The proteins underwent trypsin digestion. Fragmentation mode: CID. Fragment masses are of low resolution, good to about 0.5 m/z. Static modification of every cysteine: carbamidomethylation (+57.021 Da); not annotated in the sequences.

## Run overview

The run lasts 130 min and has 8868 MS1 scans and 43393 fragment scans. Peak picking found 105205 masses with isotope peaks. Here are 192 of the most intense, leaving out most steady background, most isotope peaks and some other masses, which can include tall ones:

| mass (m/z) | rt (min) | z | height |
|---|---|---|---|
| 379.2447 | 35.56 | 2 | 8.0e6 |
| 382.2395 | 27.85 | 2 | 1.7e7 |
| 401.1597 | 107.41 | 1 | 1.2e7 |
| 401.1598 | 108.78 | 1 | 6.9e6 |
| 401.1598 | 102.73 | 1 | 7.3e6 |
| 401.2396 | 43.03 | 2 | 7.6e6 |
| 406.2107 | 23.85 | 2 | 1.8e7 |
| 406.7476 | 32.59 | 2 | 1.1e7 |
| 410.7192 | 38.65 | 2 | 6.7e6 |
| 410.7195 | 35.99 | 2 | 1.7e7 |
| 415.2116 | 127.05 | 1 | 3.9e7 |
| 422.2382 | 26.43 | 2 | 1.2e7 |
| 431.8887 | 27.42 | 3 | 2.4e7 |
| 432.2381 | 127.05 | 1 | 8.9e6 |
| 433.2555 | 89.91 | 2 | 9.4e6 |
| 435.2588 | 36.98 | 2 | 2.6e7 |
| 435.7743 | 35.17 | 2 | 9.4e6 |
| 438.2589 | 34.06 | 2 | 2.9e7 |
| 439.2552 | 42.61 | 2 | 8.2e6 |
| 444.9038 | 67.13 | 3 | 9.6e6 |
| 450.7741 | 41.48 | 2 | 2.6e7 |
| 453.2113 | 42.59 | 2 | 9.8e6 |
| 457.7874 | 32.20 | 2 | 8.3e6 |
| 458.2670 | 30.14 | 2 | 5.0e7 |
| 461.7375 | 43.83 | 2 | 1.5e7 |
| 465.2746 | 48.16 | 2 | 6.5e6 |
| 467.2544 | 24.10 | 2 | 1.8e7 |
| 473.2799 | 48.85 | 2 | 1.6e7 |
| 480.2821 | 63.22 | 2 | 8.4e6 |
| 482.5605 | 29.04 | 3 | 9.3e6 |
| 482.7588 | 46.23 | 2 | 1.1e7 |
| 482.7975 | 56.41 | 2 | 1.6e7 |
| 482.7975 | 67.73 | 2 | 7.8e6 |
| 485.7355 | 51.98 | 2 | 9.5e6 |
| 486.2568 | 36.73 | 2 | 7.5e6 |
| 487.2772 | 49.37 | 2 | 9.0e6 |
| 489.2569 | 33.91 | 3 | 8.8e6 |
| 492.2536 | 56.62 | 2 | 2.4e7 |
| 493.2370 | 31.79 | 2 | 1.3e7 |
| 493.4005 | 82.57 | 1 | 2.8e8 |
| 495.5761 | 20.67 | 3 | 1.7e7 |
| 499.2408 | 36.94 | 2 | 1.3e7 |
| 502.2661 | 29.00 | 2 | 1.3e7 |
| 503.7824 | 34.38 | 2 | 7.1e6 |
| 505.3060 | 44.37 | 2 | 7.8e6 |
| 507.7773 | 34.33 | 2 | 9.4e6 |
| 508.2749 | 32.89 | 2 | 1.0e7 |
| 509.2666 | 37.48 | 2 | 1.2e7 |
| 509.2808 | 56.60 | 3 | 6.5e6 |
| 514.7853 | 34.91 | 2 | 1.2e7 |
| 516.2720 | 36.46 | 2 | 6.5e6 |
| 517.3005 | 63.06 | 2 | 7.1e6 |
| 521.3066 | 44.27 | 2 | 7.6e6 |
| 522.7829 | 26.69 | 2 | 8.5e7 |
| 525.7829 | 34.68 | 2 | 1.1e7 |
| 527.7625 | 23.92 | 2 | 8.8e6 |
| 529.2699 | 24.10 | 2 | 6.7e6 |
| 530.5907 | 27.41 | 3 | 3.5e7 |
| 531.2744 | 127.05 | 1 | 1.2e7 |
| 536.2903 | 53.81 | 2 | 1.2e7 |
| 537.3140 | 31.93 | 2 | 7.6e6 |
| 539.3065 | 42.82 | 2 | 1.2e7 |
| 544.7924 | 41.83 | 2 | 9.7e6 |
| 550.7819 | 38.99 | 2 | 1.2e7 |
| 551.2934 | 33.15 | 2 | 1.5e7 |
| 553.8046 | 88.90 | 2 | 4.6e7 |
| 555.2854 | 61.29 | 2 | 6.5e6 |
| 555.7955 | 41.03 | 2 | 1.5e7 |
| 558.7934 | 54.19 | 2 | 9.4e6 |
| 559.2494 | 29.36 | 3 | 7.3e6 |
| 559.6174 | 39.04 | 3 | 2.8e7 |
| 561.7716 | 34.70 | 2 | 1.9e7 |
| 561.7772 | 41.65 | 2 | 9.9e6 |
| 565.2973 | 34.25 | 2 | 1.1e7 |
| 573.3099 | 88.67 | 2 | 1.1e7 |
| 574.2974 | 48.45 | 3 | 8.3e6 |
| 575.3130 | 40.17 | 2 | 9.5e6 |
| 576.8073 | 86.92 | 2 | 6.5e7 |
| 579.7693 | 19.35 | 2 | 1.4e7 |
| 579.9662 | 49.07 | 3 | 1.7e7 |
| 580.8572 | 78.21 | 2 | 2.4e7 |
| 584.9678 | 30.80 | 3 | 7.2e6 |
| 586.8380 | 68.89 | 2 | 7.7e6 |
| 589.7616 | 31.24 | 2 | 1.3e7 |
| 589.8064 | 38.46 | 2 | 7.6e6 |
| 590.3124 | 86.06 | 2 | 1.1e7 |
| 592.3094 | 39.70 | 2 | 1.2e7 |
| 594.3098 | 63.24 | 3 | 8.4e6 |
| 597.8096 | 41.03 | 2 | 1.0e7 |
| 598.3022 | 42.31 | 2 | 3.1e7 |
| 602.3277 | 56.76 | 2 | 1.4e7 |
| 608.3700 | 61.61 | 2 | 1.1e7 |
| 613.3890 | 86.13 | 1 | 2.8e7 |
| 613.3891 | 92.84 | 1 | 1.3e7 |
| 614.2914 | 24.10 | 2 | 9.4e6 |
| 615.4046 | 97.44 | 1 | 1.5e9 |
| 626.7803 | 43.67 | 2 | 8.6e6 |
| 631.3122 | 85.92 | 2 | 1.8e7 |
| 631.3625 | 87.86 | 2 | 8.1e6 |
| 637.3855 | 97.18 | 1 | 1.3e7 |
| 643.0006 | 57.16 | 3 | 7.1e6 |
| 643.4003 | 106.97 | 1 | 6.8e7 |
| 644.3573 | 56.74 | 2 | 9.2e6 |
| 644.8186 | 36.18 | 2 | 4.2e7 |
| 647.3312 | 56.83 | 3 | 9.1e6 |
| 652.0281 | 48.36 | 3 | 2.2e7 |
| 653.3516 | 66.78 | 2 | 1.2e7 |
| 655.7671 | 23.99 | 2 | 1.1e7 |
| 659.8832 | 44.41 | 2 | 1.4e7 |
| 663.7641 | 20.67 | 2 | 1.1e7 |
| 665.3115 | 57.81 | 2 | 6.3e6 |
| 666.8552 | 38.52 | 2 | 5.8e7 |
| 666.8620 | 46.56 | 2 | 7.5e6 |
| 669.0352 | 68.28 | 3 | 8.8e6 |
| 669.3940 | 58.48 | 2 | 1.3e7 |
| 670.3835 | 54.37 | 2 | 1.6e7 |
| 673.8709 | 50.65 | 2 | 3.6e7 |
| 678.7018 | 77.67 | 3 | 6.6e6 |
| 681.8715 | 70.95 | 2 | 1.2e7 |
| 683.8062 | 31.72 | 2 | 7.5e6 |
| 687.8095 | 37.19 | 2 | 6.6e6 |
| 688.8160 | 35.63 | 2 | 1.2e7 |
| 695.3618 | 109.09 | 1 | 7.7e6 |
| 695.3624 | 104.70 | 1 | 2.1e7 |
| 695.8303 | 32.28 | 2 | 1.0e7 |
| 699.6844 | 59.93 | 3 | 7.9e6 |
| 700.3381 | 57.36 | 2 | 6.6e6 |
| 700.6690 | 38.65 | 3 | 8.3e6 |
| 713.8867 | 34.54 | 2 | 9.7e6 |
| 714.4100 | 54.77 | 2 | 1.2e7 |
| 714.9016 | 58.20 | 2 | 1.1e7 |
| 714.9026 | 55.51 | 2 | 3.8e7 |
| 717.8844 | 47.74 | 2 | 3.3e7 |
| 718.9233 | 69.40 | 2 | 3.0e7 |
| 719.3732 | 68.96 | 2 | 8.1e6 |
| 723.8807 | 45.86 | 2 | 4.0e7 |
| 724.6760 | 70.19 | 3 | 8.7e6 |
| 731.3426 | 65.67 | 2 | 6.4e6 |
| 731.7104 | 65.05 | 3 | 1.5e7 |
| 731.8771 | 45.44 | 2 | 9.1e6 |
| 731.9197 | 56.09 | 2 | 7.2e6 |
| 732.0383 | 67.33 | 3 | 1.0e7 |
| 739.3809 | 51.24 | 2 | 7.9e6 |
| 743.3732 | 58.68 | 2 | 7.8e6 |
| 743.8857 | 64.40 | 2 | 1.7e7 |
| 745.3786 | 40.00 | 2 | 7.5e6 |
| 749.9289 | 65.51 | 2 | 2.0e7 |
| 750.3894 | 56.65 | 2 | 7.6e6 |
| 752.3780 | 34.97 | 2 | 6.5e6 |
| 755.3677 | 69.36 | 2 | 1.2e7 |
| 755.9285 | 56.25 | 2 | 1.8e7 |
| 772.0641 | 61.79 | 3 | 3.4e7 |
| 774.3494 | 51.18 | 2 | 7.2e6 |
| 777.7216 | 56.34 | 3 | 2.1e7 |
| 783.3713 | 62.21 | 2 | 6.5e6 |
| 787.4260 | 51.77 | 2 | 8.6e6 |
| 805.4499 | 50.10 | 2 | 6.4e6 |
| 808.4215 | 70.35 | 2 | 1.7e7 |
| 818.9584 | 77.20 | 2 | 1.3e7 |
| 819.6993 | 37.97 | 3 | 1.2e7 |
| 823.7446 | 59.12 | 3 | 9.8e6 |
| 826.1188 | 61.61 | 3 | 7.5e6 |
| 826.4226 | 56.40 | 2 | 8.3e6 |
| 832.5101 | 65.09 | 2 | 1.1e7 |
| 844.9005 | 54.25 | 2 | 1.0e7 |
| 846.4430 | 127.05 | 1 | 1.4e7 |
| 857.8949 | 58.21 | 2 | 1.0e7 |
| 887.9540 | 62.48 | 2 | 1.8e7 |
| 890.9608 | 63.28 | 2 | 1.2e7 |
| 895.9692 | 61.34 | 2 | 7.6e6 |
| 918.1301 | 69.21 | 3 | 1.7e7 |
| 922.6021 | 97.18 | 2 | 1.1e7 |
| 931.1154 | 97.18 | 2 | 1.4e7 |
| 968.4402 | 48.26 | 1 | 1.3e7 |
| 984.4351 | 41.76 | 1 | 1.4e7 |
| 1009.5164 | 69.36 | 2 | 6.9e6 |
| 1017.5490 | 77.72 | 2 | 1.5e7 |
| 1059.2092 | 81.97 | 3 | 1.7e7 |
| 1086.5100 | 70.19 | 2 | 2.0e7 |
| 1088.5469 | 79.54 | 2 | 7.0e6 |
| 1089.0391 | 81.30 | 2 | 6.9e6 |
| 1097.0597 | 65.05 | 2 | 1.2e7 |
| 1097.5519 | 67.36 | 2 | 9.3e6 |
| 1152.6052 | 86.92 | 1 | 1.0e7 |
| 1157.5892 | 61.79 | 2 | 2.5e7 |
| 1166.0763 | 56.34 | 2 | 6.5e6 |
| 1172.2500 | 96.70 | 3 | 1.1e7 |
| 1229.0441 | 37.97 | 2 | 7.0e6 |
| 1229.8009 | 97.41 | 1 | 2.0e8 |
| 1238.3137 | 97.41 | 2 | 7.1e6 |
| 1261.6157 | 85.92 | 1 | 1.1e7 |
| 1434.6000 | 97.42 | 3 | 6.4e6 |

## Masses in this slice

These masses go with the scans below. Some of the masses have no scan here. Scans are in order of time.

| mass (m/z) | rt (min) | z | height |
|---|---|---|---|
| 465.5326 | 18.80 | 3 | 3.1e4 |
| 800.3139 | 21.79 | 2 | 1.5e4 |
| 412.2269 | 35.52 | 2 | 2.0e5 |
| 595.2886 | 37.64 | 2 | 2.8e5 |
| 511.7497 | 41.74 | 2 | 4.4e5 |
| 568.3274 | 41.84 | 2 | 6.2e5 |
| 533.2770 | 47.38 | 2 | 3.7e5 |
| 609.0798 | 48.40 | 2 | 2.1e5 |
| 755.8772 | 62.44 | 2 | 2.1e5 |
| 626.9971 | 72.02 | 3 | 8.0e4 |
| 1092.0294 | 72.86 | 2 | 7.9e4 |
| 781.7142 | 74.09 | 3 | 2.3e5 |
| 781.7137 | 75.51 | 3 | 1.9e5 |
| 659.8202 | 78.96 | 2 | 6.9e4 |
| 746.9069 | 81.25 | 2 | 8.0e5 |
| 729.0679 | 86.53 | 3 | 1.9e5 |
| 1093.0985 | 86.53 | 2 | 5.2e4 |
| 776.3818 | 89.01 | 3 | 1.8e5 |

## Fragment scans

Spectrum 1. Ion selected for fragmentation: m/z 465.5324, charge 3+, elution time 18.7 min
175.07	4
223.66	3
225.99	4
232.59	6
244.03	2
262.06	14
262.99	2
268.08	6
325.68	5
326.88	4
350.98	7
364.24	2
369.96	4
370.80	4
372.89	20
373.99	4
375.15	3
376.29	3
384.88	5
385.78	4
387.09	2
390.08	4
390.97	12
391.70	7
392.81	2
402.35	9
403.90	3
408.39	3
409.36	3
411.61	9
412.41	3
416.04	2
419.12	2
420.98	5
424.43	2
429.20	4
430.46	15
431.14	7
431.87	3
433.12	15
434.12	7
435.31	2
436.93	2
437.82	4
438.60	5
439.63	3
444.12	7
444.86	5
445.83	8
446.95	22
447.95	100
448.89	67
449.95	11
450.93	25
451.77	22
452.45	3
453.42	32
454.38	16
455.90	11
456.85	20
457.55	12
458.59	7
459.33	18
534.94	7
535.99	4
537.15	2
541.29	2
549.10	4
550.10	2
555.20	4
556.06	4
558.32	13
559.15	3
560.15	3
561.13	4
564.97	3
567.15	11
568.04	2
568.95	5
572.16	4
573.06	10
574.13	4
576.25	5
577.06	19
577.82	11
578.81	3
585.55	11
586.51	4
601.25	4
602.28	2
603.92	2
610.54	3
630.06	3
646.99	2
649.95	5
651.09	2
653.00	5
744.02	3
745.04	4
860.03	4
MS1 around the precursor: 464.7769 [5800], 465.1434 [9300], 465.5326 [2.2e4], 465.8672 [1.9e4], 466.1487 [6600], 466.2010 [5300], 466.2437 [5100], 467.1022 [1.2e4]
Interpretation: KEEGEGDDAW[Oxidation]SR
Posterior probability: 0.65
Other candidates: other (confidence 0.35)
Peak labels: 175.07 = y1; 262.06 = y2; 411.61 = y7++; 387.09 = b3; 444.12 = b4; 573.06 = b5; 567.15 = b10++; 558.32 = b10-H2O++; 574.13 = b5 iso1

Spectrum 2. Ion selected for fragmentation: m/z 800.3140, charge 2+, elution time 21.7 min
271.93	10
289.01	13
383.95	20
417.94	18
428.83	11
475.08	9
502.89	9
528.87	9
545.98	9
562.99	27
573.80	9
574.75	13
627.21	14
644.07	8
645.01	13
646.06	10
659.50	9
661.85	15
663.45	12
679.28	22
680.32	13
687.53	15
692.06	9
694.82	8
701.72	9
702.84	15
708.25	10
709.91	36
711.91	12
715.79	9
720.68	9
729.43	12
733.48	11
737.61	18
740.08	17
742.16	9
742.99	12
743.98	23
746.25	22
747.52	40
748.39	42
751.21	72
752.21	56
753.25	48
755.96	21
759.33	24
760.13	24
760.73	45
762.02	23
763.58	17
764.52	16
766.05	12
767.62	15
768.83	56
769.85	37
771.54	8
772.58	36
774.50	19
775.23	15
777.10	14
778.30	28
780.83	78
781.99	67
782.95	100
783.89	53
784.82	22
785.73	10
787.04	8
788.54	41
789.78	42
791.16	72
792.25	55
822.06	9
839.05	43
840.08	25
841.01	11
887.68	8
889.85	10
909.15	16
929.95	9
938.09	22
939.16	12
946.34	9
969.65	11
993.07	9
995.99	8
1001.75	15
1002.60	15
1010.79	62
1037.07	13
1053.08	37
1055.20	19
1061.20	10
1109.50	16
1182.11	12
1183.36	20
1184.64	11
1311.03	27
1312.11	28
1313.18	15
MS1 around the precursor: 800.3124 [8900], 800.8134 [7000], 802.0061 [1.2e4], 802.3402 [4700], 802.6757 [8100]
Interpretation: CQEEDVEM[Oxidation]TEDAK
Posterior probability: 0.99
Peak labels: 562.99 = y5; 709.91 = y6; 839.05 = y7; 938.09 = y8; 1053.08 = y9; 1182.11 = y10; 1311.03 = y11; 417.94 = b3; 661.85 = b5; 1037.07 = b8; 545.98 = y5-NH3; 528.87 = b4-H2O; 645.01 = b5-NH3; 742.99 = b6-H2O; 743.98 = b6-NH3; 791.16 = precursor-H2O++; 840.08 = y7 iso1; 939.16 = y8 iso1

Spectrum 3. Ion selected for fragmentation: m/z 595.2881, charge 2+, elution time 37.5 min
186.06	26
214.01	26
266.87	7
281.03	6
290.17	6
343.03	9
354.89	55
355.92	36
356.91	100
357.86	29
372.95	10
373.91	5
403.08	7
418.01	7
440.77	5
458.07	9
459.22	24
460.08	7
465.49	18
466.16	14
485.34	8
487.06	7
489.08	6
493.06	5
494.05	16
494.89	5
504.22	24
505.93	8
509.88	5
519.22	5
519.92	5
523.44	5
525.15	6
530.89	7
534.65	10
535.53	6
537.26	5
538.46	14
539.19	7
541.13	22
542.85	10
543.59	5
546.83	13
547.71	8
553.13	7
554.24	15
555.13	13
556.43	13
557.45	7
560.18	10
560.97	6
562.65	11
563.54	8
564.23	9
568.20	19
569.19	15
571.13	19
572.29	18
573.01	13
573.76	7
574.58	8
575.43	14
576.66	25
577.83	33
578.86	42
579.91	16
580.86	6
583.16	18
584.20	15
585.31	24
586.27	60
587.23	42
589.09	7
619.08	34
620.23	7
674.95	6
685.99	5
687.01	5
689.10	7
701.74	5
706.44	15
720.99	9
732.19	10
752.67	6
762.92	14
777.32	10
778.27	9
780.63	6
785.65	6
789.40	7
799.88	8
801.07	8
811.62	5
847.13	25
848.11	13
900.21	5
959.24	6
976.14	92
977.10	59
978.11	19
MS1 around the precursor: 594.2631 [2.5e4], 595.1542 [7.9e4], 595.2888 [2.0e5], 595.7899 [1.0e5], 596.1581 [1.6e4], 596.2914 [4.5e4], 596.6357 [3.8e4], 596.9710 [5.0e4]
Interpretation: NVEDLDTIDR
Posterior probability: 0.95
Peak labels: 290.17 = y2; 403.08 = y3; 504.22 = y4; 619.08 = y5; 732.19 = y6; 847.13 = y7; 976.14 = y8; 214.01 = b2; 343.03 = b3; 458.07 = b4; 571.13 = b5; 900.21 = b8; 487.06 = y4-NH3; 959.24 = y8-NH3; 553.13 = b5-H2O; 186.06 = a2; 586.27 = precursor-H2O++; 620.23 = y5 iso1; 848.11 = y7 iso1; 977.10 = y8 iso1

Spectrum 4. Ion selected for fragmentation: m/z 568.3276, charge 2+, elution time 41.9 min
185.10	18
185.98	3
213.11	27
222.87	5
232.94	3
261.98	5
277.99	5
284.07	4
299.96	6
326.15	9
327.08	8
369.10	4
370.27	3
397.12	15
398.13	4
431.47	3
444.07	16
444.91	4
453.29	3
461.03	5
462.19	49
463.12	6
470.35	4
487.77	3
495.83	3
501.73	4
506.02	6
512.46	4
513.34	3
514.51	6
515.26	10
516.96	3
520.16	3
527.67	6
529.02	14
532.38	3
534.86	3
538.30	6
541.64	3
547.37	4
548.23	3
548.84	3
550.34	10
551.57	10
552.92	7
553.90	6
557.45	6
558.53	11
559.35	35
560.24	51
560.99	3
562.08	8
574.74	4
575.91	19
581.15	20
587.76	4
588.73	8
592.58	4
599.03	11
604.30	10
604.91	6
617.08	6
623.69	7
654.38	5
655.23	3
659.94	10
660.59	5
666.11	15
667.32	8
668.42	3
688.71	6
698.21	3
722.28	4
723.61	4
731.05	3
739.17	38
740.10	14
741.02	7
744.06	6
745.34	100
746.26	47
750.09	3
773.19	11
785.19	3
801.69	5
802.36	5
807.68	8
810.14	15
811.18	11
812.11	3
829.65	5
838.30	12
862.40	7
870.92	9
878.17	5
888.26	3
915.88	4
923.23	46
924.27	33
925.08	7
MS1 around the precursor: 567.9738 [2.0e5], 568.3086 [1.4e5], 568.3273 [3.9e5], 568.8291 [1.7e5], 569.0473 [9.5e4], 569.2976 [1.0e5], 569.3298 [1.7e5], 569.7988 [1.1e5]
Interpretation: LVLAYNTVSR
Posterior probability: 0.99
Peak labels: 261.98 = y2; 462.19 = y4; 575.91 = y5; 739.17 = y6; 810.14 = y7; 923.23 = y8; 213.11 = b2; 326.15 = b3; 397.12 = b4; 560.24 = b5; 444.07 = y4-H2O; 185.10 = a2; 369.10 = a4; 559.35 = precursor-H2O++; 398.13 = b4 iso1; 444.91 = y4-H2O iso1; 463.12 = y4 iso1; 740.10 = y6 iso1; 924.27 = y8 iso1

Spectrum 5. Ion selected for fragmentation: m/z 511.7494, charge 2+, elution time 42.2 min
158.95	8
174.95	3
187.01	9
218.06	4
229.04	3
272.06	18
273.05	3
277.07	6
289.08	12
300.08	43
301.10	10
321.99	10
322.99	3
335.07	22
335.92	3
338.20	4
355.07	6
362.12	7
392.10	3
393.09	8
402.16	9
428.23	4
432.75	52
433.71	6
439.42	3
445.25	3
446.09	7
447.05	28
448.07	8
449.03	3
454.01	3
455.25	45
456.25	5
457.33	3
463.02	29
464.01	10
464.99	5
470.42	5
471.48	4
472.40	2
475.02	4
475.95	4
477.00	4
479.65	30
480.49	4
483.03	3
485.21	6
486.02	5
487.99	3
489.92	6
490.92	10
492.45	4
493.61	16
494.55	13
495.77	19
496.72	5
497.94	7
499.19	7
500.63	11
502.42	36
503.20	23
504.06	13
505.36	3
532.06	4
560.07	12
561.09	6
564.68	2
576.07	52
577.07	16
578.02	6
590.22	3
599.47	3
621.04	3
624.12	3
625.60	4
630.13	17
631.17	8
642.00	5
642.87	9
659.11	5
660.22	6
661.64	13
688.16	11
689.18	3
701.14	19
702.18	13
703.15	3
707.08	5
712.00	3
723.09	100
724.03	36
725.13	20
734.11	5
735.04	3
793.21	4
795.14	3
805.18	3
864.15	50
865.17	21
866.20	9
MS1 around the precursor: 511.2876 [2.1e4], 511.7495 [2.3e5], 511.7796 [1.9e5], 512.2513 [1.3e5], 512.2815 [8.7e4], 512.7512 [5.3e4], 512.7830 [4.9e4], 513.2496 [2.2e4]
Interpretation: LWM[Oxidation]LQCR
Posterior probability: 0.98
Peak labels: 174.95 = y1; 335.07 = y2; 463.02 = y3; 576.07 = y4; 723.09 = y5; 455.25 = y6++; 300.08 = b2; 447.05 = b3; 560.07 = b4; 688.16 = b5; 272.06 = a2; 502.42 = precursor-H2O++; 158.95 = Imm-W; 448.07 = b3 iso1; 464.01 = y3 iso1; 561.09 = b4 iso1; 577.07 = y4 iso1; 689.18 = b5 iso1; 724.03 = y5 iso1

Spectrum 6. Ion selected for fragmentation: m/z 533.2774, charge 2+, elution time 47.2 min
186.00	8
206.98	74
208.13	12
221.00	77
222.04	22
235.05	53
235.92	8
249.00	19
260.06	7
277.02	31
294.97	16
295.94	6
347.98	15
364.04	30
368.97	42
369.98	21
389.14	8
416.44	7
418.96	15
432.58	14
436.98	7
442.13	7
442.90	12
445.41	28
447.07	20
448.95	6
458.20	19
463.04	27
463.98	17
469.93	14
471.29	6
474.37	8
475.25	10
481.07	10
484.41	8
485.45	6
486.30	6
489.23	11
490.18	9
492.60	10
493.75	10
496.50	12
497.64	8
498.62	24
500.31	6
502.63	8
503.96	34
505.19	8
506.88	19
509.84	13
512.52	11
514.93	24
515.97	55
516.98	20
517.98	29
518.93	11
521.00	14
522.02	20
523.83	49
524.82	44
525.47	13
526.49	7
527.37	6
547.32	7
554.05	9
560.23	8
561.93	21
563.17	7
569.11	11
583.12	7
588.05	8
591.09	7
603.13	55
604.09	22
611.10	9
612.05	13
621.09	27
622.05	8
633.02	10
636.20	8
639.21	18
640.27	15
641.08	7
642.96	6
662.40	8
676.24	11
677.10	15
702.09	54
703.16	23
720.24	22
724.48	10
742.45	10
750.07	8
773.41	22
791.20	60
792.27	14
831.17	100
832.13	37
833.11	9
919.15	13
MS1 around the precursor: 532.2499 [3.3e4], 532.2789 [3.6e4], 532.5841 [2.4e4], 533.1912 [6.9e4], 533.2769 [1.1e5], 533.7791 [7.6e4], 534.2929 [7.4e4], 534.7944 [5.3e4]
Interpretation: SFEVVDEIK
Posterior probability: 0.99
Peak labels: 260.06 = y2; 389.14 = y3; 503.96 = y4; 603.13 = y5; 702.09 = y6; 831.17 = y7; 235.05 = b2; 364.04 = b3; 463.04 = b4; 677.10 = b6; 919.15 = b8; 206.98 = a2; 523.83 = precursor-H2O++; 604.09 = y5 iso1; 703.16 = y6 iso1; 832.13 = y7 iso1

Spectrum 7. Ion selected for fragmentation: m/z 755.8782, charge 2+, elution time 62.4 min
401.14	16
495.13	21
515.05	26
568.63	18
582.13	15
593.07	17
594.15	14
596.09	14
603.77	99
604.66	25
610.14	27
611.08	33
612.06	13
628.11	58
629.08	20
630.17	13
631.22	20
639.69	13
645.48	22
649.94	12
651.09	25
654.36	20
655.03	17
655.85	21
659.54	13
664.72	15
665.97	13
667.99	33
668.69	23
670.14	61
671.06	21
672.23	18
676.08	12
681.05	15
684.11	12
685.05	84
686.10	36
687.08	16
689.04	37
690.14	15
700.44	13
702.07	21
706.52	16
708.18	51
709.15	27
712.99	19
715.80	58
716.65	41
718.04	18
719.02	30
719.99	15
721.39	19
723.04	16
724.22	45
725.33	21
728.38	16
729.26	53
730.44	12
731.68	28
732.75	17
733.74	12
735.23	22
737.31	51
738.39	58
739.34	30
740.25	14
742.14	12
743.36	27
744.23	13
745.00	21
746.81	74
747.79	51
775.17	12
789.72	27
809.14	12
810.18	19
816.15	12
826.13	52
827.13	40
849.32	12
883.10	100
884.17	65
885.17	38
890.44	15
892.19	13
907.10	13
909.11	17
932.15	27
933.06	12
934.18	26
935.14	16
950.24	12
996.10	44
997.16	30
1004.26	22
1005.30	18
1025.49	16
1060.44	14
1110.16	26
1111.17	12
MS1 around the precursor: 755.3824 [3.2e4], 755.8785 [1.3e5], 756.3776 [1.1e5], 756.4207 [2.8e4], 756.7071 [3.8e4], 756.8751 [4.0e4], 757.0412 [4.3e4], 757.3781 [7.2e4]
Interpretation: STVINLPTPTYTM[Oxidation]G
Posterior probability: 0.90
Peak labels: 685.05 = y6; 883.10 = y8; 996.10 = y9; 401.14 = b4; 515.05 = b5; 628.11 = b6; 826.13 = b8; 610.14 = b6-H2O; 611.08 = b6-NH3; 746.81 = precursor-H2O++; 612.06 = b6-NH3 iso1; 629.08 = b6 iso1; 686.10 = y6 iso1; 884.17 = y8 iso1; 997.16 = y9 iso1

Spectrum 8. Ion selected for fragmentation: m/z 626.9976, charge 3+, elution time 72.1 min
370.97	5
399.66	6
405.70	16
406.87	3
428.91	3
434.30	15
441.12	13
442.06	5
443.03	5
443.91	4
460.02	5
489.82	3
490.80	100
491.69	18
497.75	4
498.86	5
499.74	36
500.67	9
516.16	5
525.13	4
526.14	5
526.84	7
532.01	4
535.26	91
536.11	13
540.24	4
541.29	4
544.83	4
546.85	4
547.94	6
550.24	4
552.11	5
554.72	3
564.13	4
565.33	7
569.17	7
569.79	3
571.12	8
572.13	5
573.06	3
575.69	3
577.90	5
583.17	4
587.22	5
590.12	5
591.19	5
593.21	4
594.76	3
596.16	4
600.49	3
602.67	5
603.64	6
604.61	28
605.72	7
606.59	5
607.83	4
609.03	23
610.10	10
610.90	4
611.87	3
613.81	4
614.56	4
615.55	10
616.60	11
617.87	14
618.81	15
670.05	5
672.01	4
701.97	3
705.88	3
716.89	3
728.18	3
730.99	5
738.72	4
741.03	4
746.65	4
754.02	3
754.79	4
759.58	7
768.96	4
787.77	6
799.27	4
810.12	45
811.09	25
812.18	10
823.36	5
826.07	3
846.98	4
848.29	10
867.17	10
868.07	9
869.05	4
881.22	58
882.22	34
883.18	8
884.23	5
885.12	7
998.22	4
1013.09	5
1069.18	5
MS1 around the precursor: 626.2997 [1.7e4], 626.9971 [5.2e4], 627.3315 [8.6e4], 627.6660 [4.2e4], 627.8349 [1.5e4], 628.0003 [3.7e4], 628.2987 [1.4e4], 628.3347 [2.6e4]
Interpretation: PAPAYAVAGSIAPYFVER
Posterior probability: 0.99
Peak labels: 810.12 = y6; 405.70 = y6++; 881.22 = y7; 441.12 = y7++; 571.12 = b6; 499.74 = b11++; 535.26 = b12++; 434.30 = b10-H2O++; 490.80 = b11-H2O++; 811.09 = y6 iso1; 882.22 = y7 iso1

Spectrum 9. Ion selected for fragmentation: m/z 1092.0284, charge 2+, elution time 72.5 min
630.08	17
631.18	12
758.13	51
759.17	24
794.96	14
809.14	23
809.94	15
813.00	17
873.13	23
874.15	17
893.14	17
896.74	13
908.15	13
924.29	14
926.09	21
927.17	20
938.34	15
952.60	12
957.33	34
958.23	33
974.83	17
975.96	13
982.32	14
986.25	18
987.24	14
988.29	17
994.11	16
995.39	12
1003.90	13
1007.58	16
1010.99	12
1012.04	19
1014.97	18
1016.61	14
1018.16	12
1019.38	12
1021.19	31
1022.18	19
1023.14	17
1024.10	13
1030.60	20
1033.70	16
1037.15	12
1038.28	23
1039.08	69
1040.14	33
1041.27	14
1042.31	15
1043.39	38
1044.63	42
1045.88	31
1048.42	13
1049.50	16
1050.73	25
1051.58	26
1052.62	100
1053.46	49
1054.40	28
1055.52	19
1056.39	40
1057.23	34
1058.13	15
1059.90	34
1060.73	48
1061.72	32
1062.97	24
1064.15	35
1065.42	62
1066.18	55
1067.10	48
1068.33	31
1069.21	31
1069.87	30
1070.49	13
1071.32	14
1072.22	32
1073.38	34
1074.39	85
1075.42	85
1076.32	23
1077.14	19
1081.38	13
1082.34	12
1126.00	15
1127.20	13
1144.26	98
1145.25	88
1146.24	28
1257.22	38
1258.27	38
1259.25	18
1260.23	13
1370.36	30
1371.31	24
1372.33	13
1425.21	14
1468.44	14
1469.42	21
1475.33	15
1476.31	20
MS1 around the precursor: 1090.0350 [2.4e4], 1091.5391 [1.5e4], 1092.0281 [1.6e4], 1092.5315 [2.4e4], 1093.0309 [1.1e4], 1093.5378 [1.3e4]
Interpretation: FSM[Oxidation]N[Deamidated]GCVLIGTLDGANVEIR
Posterior probability: 0.90
Peak labels: 630.08 = y5; 758.13 = y7; 873.13 = y8; 986.25 = y9; 1144.26 = y11; 1257.22 = y12; 1370.36 = y13; 1469.42 = y14; 974.83 = y18++; 813.00 = b7; 926.09 = b8; 1039.08 = b9; 1425.21 = b13; 794.96 = b7-H2O; 908.15 = b8-H2O; 1021.19 = b9-H2O; 759.17 = y7 iso1; 987.24 = y9 iso1; 1040.14 = b9 iso1; 1145.25 = y11 iso1; 1371.31 = y13 iso1

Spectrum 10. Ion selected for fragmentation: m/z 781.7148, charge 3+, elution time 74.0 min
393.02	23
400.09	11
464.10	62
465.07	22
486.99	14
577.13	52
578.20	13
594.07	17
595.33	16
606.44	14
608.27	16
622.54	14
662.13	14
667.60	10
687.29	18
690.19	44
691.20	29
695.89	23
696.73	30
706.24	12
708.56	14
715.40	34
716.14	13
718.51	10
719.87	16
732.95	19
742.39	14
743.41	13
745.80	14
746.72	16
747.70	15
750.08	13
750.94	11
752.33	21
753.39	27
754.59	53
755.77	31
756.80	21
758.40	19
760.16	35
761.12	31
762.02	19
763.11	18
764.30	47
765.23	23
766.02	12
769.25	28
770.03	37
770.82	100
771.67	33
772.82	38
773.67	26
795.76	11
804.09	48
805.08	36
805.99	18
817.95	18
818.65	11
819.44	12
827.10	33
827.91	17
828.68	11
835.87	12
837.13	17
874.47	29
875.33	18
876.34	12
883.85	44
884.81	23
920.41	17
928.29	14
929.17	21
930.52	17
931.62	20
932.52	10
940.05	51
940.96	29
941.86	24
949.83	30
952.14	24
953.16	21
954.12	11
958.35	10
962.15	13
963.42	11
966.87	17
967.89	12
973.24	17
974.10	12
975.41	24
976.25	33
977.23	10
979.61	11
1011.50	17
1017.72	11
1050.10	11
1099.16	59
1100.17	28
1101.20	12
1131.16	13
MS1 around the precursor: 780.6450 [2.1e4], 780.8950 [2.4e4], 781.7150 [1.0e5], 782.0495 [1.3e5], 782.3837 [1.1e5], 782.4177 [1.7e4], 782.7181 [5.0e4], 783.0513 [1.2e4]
Interpretation: KQDDGPYPTELM[Oxidation]DFLIAM[Oxidation]VK
Posterior probability: 0.99
Peak labels: 393.02 = y3; 464.10 = y4; 577.13 = y5; 690.19 = y6; 770.82 = y13++; 486.99 = b4; 804.09 = b7; 696.73 = b12++; 827.10 = b14++; 883.85 = b15++; 940.05 = b16++; 976.25 = b17++; 1099.16 = b19++ or y9; 465.07 = y4 iso1; 578.20 = y5 iso1

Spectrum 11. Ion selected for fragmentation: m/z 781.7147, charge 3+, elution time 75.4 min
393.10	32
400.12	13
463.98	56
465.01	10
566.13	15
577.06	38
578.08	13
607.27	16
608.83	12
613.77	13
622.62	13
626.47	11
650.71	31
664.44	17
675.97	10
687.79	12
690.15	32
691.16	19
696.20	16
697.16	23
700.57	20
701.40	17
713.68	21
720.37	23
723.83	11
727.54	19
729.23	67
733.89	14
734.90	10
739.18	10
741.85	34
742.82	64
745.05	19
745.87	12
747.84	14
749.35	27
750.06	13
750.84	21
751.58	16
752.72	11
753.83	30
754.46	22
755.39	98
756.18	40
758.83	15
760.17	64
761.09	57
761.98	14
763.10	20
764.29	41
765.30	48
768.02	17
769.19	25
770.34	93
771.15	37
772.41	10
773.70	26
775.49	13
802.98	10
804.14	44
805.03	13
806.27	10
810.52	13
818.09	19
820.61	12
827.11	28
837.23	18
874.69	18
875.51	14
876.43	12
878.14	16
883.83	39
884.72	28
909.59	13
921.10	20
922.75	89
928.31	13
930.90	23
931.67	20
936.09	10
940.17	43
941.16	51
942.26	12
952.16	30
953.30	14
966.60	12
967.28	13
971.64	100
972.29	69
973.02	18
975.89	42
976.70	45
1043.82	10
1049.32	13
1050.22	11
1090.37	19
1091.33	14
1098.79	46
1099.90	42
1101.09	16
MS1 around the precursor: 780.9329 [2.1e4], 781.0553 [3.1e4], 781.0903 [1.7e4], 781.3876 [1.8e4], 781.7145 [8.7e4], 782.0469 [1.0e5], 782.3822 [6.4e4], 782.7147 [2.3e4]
Same precursor as scan 10. Shared peaks include that scan's b15++, b16++, b17++, y3, y4, y5, y6 and y13++.
Interpretation: KQDDGPYPTELM[Oxidation]DFLIAM[Oxidation]VK
Posterior probability: 0.99
Peak labels: 393.10 = y3; 463.98 = y4; 577.06 = y5; 690.15 = y6; 837.23 = y7; 770.34 = y13++; 1043.82 = y18++; 804.14 = b7; 566.13 = b10++; 622.62 = b11++; 696.20 = b12++; 753.83 = b13++; 827.11 = b14++; 883.83 = b15++; 940.17 = b16++; 975.89 = b17++; 1049.32 = b18++; 1098.79 = b19++; 465.01 = y4 iso1; 578.08 = y5 iso1; 805.03 = b7 iso1

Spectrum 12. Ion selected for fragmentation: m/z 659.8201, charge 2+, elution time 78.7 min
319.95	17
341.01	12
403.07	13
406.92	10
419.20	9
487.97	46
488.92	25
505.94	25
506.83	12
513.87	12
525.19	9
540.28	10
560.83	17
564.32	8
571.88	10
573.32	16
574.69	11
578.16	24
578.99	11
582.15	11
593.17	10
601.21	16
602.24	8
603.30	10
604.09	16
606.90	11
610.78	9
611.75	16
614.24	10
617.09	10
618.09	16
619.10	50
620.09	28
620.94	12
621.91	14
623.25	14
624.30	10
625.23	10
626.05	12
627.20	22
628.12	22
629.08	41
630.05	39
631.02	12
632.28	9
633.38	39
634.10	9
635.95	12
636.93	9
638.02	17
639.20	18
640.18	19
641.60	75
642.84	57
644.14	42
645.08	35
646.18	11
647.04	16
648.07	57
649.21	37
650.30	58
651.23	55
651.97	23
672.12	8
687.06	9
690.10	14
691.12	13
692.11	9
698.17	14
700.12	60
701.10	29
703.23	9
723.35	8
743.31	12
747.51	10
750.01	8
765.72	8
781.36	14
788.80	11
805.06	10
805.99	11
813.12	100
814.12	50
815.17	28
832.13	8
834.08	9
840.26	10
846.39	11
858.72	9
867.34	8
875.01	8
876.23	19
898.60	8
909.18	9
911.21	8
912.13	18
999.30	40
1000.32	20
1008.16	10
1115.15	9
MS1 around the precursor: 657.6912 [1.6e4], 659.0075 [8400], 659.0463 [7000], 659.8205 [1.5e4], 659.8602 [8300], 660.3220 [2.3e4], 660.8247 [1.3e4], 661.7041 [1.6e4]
Interpretation: DGFSVIADYFGK
Posterior probability: 0.99
Peak labels: 629.08 = y5; 700.12 = y6; 813.12 = y7; 999.30 = y9; 319.95 = b3; 406.92 = b4; 619.10 = b6; 690.10 = b7; 487.97 = b5-H2O; 672.12 = b7-H2O; 701.10 = y6 iso1; 814.12 = y7 iso1; 1000.32 = y9 iso1

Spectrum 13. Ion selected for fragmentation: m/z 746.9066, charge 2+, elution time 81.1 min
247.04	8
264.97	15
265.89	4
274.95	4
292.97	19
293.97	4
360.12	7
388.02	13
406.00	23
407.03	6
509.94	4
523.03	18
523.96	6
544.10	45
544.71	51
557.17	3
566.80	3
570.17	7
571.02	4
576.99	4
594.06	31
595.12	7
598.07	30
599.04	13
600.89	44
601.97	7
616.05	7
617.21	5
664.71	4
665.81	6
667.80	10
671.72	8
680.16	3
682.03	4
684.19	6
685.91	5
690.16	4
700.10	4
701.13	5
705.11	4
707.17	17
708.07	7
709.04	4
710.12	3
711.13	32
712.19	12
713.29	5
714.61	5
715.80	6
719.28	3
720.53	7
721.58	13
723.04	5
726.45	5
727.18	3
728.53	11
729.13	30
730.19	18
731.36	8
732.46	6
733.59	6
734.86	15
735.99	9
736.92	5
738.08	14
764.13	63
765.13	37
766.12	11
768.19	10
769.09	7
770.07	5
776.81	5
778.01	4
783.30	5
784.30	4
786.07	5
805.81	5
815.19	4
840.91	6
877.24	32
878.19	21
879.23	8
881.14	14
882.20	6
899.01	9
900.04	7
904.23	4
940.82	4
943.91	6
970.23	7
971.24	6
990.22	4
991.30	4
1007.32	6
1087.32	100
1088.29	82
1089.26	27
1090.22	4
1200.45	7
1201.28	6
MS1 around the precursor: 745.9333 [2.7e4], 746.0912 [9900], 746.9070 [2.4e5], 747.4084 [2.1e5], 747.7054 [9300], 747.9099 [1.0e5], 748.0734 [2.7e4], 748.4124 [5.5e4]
Interpretation: EYLPILGLADFNK
Posterior probability: 0.99
Peak labels: 523.03 = y4; 594.06 = y5; 707.17 = y6; 764.13 = y7; 877.24 = y8; 1087.32 = y10; 544.71 = y10++; 1200.45 = y11; 600.89 = y11++; 292.97 = b2; 406.00 = b3; 616.05 = b5; 729.13 = b6; 690.16 = y6-NH3; 274.95 = b2-H2O; 388.02 = b3-H2O; 598.07 = b5-H2O; 711.13 = b6-H2O; 768.19 = b7-H2O; 264.97 = a2; 407.03 = b3 iso1; 523.96 = y4 iso1; 595.12 = y5 iso1; 599.04 = b5-H2O iso1; 708.07 = y6 iso1; 712.19 = b6-H2O iso1; 730.19 = b6 iso1; 765.13 = y7 iso1; 878.19 = y8 iso1; 1088.29 = y10 iso1; 1201.28 = y11 iso1

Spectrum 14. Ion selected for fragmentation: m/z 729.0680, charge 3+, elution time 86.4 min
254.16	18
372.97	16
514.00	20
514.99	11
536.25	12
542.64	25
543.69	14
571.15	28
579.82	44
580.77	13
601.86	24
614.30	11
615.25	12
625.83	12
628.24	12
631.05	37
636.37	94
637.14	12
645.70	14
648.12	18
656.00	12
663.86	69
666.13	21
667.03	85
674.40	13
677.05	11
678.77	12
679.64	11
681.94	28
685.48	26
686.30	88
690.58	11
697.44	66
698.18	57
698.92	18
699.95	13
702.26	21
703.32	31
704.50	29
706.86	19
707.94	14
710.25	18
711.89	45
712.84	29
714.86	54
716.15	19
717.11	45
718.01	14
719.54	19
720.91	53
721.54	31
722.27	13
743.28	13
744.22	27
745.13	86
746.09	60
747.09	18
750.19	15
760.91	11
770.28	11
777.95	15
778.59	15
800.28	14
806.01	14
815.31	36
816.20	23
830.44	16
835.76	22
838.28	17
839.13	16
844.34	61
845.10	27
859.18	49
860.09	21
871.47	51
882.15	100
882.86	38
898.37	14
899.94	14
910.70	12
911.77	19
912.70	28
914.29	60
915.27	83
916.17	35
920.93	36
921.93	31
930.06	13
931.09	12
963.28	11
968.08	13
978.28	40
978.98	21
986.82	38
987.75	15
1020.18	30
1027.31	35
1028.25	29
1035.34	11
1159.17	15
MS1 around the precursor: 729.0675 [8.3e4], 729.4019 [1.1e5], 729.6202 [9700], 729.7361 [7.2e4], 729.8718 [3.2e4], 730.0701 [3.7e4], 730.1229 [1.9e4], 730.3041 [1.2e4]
Interpretation: IVAAYLLAVLGGNANPSADDLK
Posterior probability: 0.99
Peak labels: 648.12 = y6; 745.13 = y7; 859.18 = y8; 579.82 = y12++; 636.37 = y13++; 721.54 = y15++; 777.95 = y16++; 986.82 = y20++; 744.22 = b7; 815.31 = b8; 914.29 = b9; 628.24 = b13++; 663.86 = b14++; 720.91 = b15++; 963.28 = b20++; 1020.18 = b21++; 711.89 = b15-H2O++; 631.05 = b6 or y6-NH3; 816.20 = b8 iso1; 860.09 = y8 iso1

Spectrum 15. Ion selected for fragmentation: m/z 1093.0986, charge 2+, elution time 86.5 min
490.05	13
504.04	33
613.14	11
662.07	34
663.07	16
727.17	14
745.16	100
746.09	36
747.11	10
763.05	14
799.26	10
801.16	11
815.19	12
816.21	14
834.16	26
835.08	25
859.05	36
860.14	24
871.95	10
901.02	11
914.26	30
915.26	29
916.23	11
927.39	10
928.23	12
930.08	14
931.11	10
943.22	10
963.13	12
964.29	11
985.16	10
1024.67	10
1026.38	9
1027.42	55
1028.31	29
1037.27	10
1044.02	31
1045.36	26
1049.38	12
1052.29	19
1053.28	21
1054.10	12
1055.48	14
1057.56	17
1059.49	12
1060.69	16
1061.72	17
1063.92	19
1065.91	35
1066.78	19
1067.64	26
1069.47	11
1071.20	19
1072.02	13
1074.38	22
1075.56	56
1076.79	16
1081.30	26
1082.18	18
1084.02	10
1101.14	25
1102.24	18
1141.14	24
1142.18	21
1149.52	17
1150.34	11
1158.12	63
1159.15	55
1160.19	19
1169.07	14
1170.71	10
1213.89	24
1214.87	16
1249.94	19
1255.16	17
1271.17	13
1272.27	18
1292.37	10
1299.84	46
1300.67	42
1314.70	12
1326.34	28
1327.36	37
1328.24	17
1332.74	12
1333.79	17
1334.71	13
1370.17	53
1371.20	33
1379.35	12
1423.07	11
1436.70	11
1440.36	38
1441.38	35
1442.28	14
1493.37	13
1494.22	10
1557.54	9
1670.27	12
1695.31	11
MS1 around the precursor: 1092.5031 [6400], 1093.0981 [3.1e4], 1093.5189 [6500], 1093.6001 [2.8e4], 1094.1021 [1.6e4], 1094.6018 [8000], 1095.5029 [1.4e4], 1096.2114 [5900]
The same neutral mass as scan 14, in a different charge state and at about the same time. The peaks in common include scan 14's b8, b9, y7 and y8.
Interpretation: IVAAYLLAVLGGNANPSADDLK
Posterior probability: 0.99
Peak labels: 745.16 = y7; 859.05 = y8; 930.08 = y9; 1044.02 = y10; 1101.14 = y11; 1158.12 = y12; 1271.17 = y13; 1441.38 = y15; 834.16 = y17++; 815.19 = b8; 914.26 = b9; 1027.42 = b10; 1326.34 = b14; 1440.36 = b15; 613.14 = b6-H2O; 490.05 = y4 or a5; 746.09 = y7 iso1; 860.14 = y8 iso1; 931.11 = y9 iso1; 1028.31 = b10 iso1; 1102.24 = y11 iso1; 1159.15 = y12 iso1; 1442.28 = y15 iso1

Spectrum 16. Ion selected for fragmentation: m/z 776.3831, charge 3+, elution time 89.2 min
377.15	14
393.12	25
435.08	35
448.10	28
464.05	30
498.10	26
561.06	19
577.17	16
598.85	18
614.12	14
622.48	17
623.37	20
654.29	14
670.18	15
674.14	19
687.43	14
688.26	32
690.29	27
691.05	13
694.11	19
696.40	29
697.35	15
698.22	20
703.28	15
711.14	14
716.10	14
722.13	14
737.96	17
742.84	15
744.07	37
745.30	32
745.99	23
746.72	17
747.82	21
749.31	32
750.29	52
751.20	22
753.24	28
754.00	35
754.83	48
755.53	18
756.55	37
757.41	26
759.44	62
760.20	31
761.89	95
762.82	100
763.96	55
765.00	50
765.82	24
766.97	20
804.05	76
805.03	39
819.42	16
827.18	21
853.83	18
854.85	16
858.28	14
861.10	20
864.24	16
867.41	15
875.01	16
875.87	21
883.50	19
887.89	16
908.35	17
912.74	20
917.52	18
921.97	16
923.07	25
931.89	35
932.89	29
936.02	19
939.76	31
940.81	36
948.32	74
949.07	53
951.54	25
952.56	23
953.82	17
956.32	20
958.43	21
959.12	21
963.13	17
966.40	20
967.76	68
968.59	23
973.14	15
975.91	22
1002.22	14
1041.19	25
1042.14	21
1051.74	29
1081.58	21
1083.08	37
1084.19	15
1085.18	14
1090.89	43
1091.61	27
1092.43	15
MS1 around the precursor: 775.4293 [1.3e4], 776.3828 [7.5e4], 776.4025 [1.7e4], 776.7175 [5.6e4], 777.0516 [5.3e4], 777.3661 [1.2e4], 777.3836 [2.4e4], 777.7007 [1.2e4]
Against scan 11, this peptide measures about 15.99 Da lighter. Shared peaks include scan 11's y3 and y6. Shifted by that mass, divided by the ion's charge: scan 11's b12++ to 688.26, b13++ to 745.99, b15++ to 875.87, b17++ to 967.76, b19++ to 1090.89.
Interpretation: KQDDGPYPTELMDFLIAM[Oxidation]VK
Posterior probability: 0.90
Other candidates: KQDDGPYPTELM[Oxidation]DFLIAMVK (confidence 0.05)
The doubt is over which residue is modified.
Peak labels under the best match: 393.12 = y3; 690.29 = y6; 598.85 = y10++; 762.82 = y13++; 688.26 = b12++; 745.99 = b13++; 875.87 = b15++; 967.76 = b17++; 1090.89 = b19++; 819.42 = b14++ or y7-H2O

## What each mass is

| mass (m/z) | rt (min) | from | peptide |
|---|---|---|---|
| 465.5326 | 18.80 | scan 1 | KEEGEGDDAW[Oxidation]SR (uncertain) |
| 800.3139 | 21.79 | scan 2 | CQEEDVEM[Oxidation]TEDAK |
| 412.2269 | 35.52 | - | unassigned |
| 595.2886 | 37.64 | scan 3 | NVEDLDTIDR |
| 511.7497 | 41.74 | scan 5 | LWM[Oxidation]LQCR |
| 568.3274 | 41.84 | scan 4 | LVLAYNTVSR |
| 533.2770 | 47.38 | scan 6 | SFEVVDEIK |
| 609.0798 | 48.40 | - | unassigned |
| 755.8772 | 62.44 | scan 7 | STVINLPTPTYTM[Oxidation]G |
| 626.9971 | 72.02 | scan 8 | PAPAYAVAGSIAPYFVER |
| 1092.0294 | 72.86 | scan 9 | FSM[Oxidation]N[Deamidated]GCVLIGTLDGANVEIR |
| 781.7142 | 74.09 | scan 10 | KQDDGPYPTELM[Oxidation]DFLIAM[Oxidation]VK |
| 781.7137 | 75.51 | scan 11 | KQDDGPYPTELM[Oxidation]DFLIAM[Oxidation]VK |
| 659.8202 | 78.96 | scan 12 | DGFSVIADYFGK |
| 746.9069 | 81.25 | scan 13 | EYLPILGLADFNK |
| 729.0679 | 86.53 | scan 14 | IVAAYLLAVLGGNANPSADDLK |
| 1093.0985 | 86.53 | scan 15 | IVAAYLLAVLGGNANPSADDLK |
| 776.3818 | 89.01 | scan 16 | KQDDGPYPTELMDFLIAM[Oxidation]VK (site uncertain) |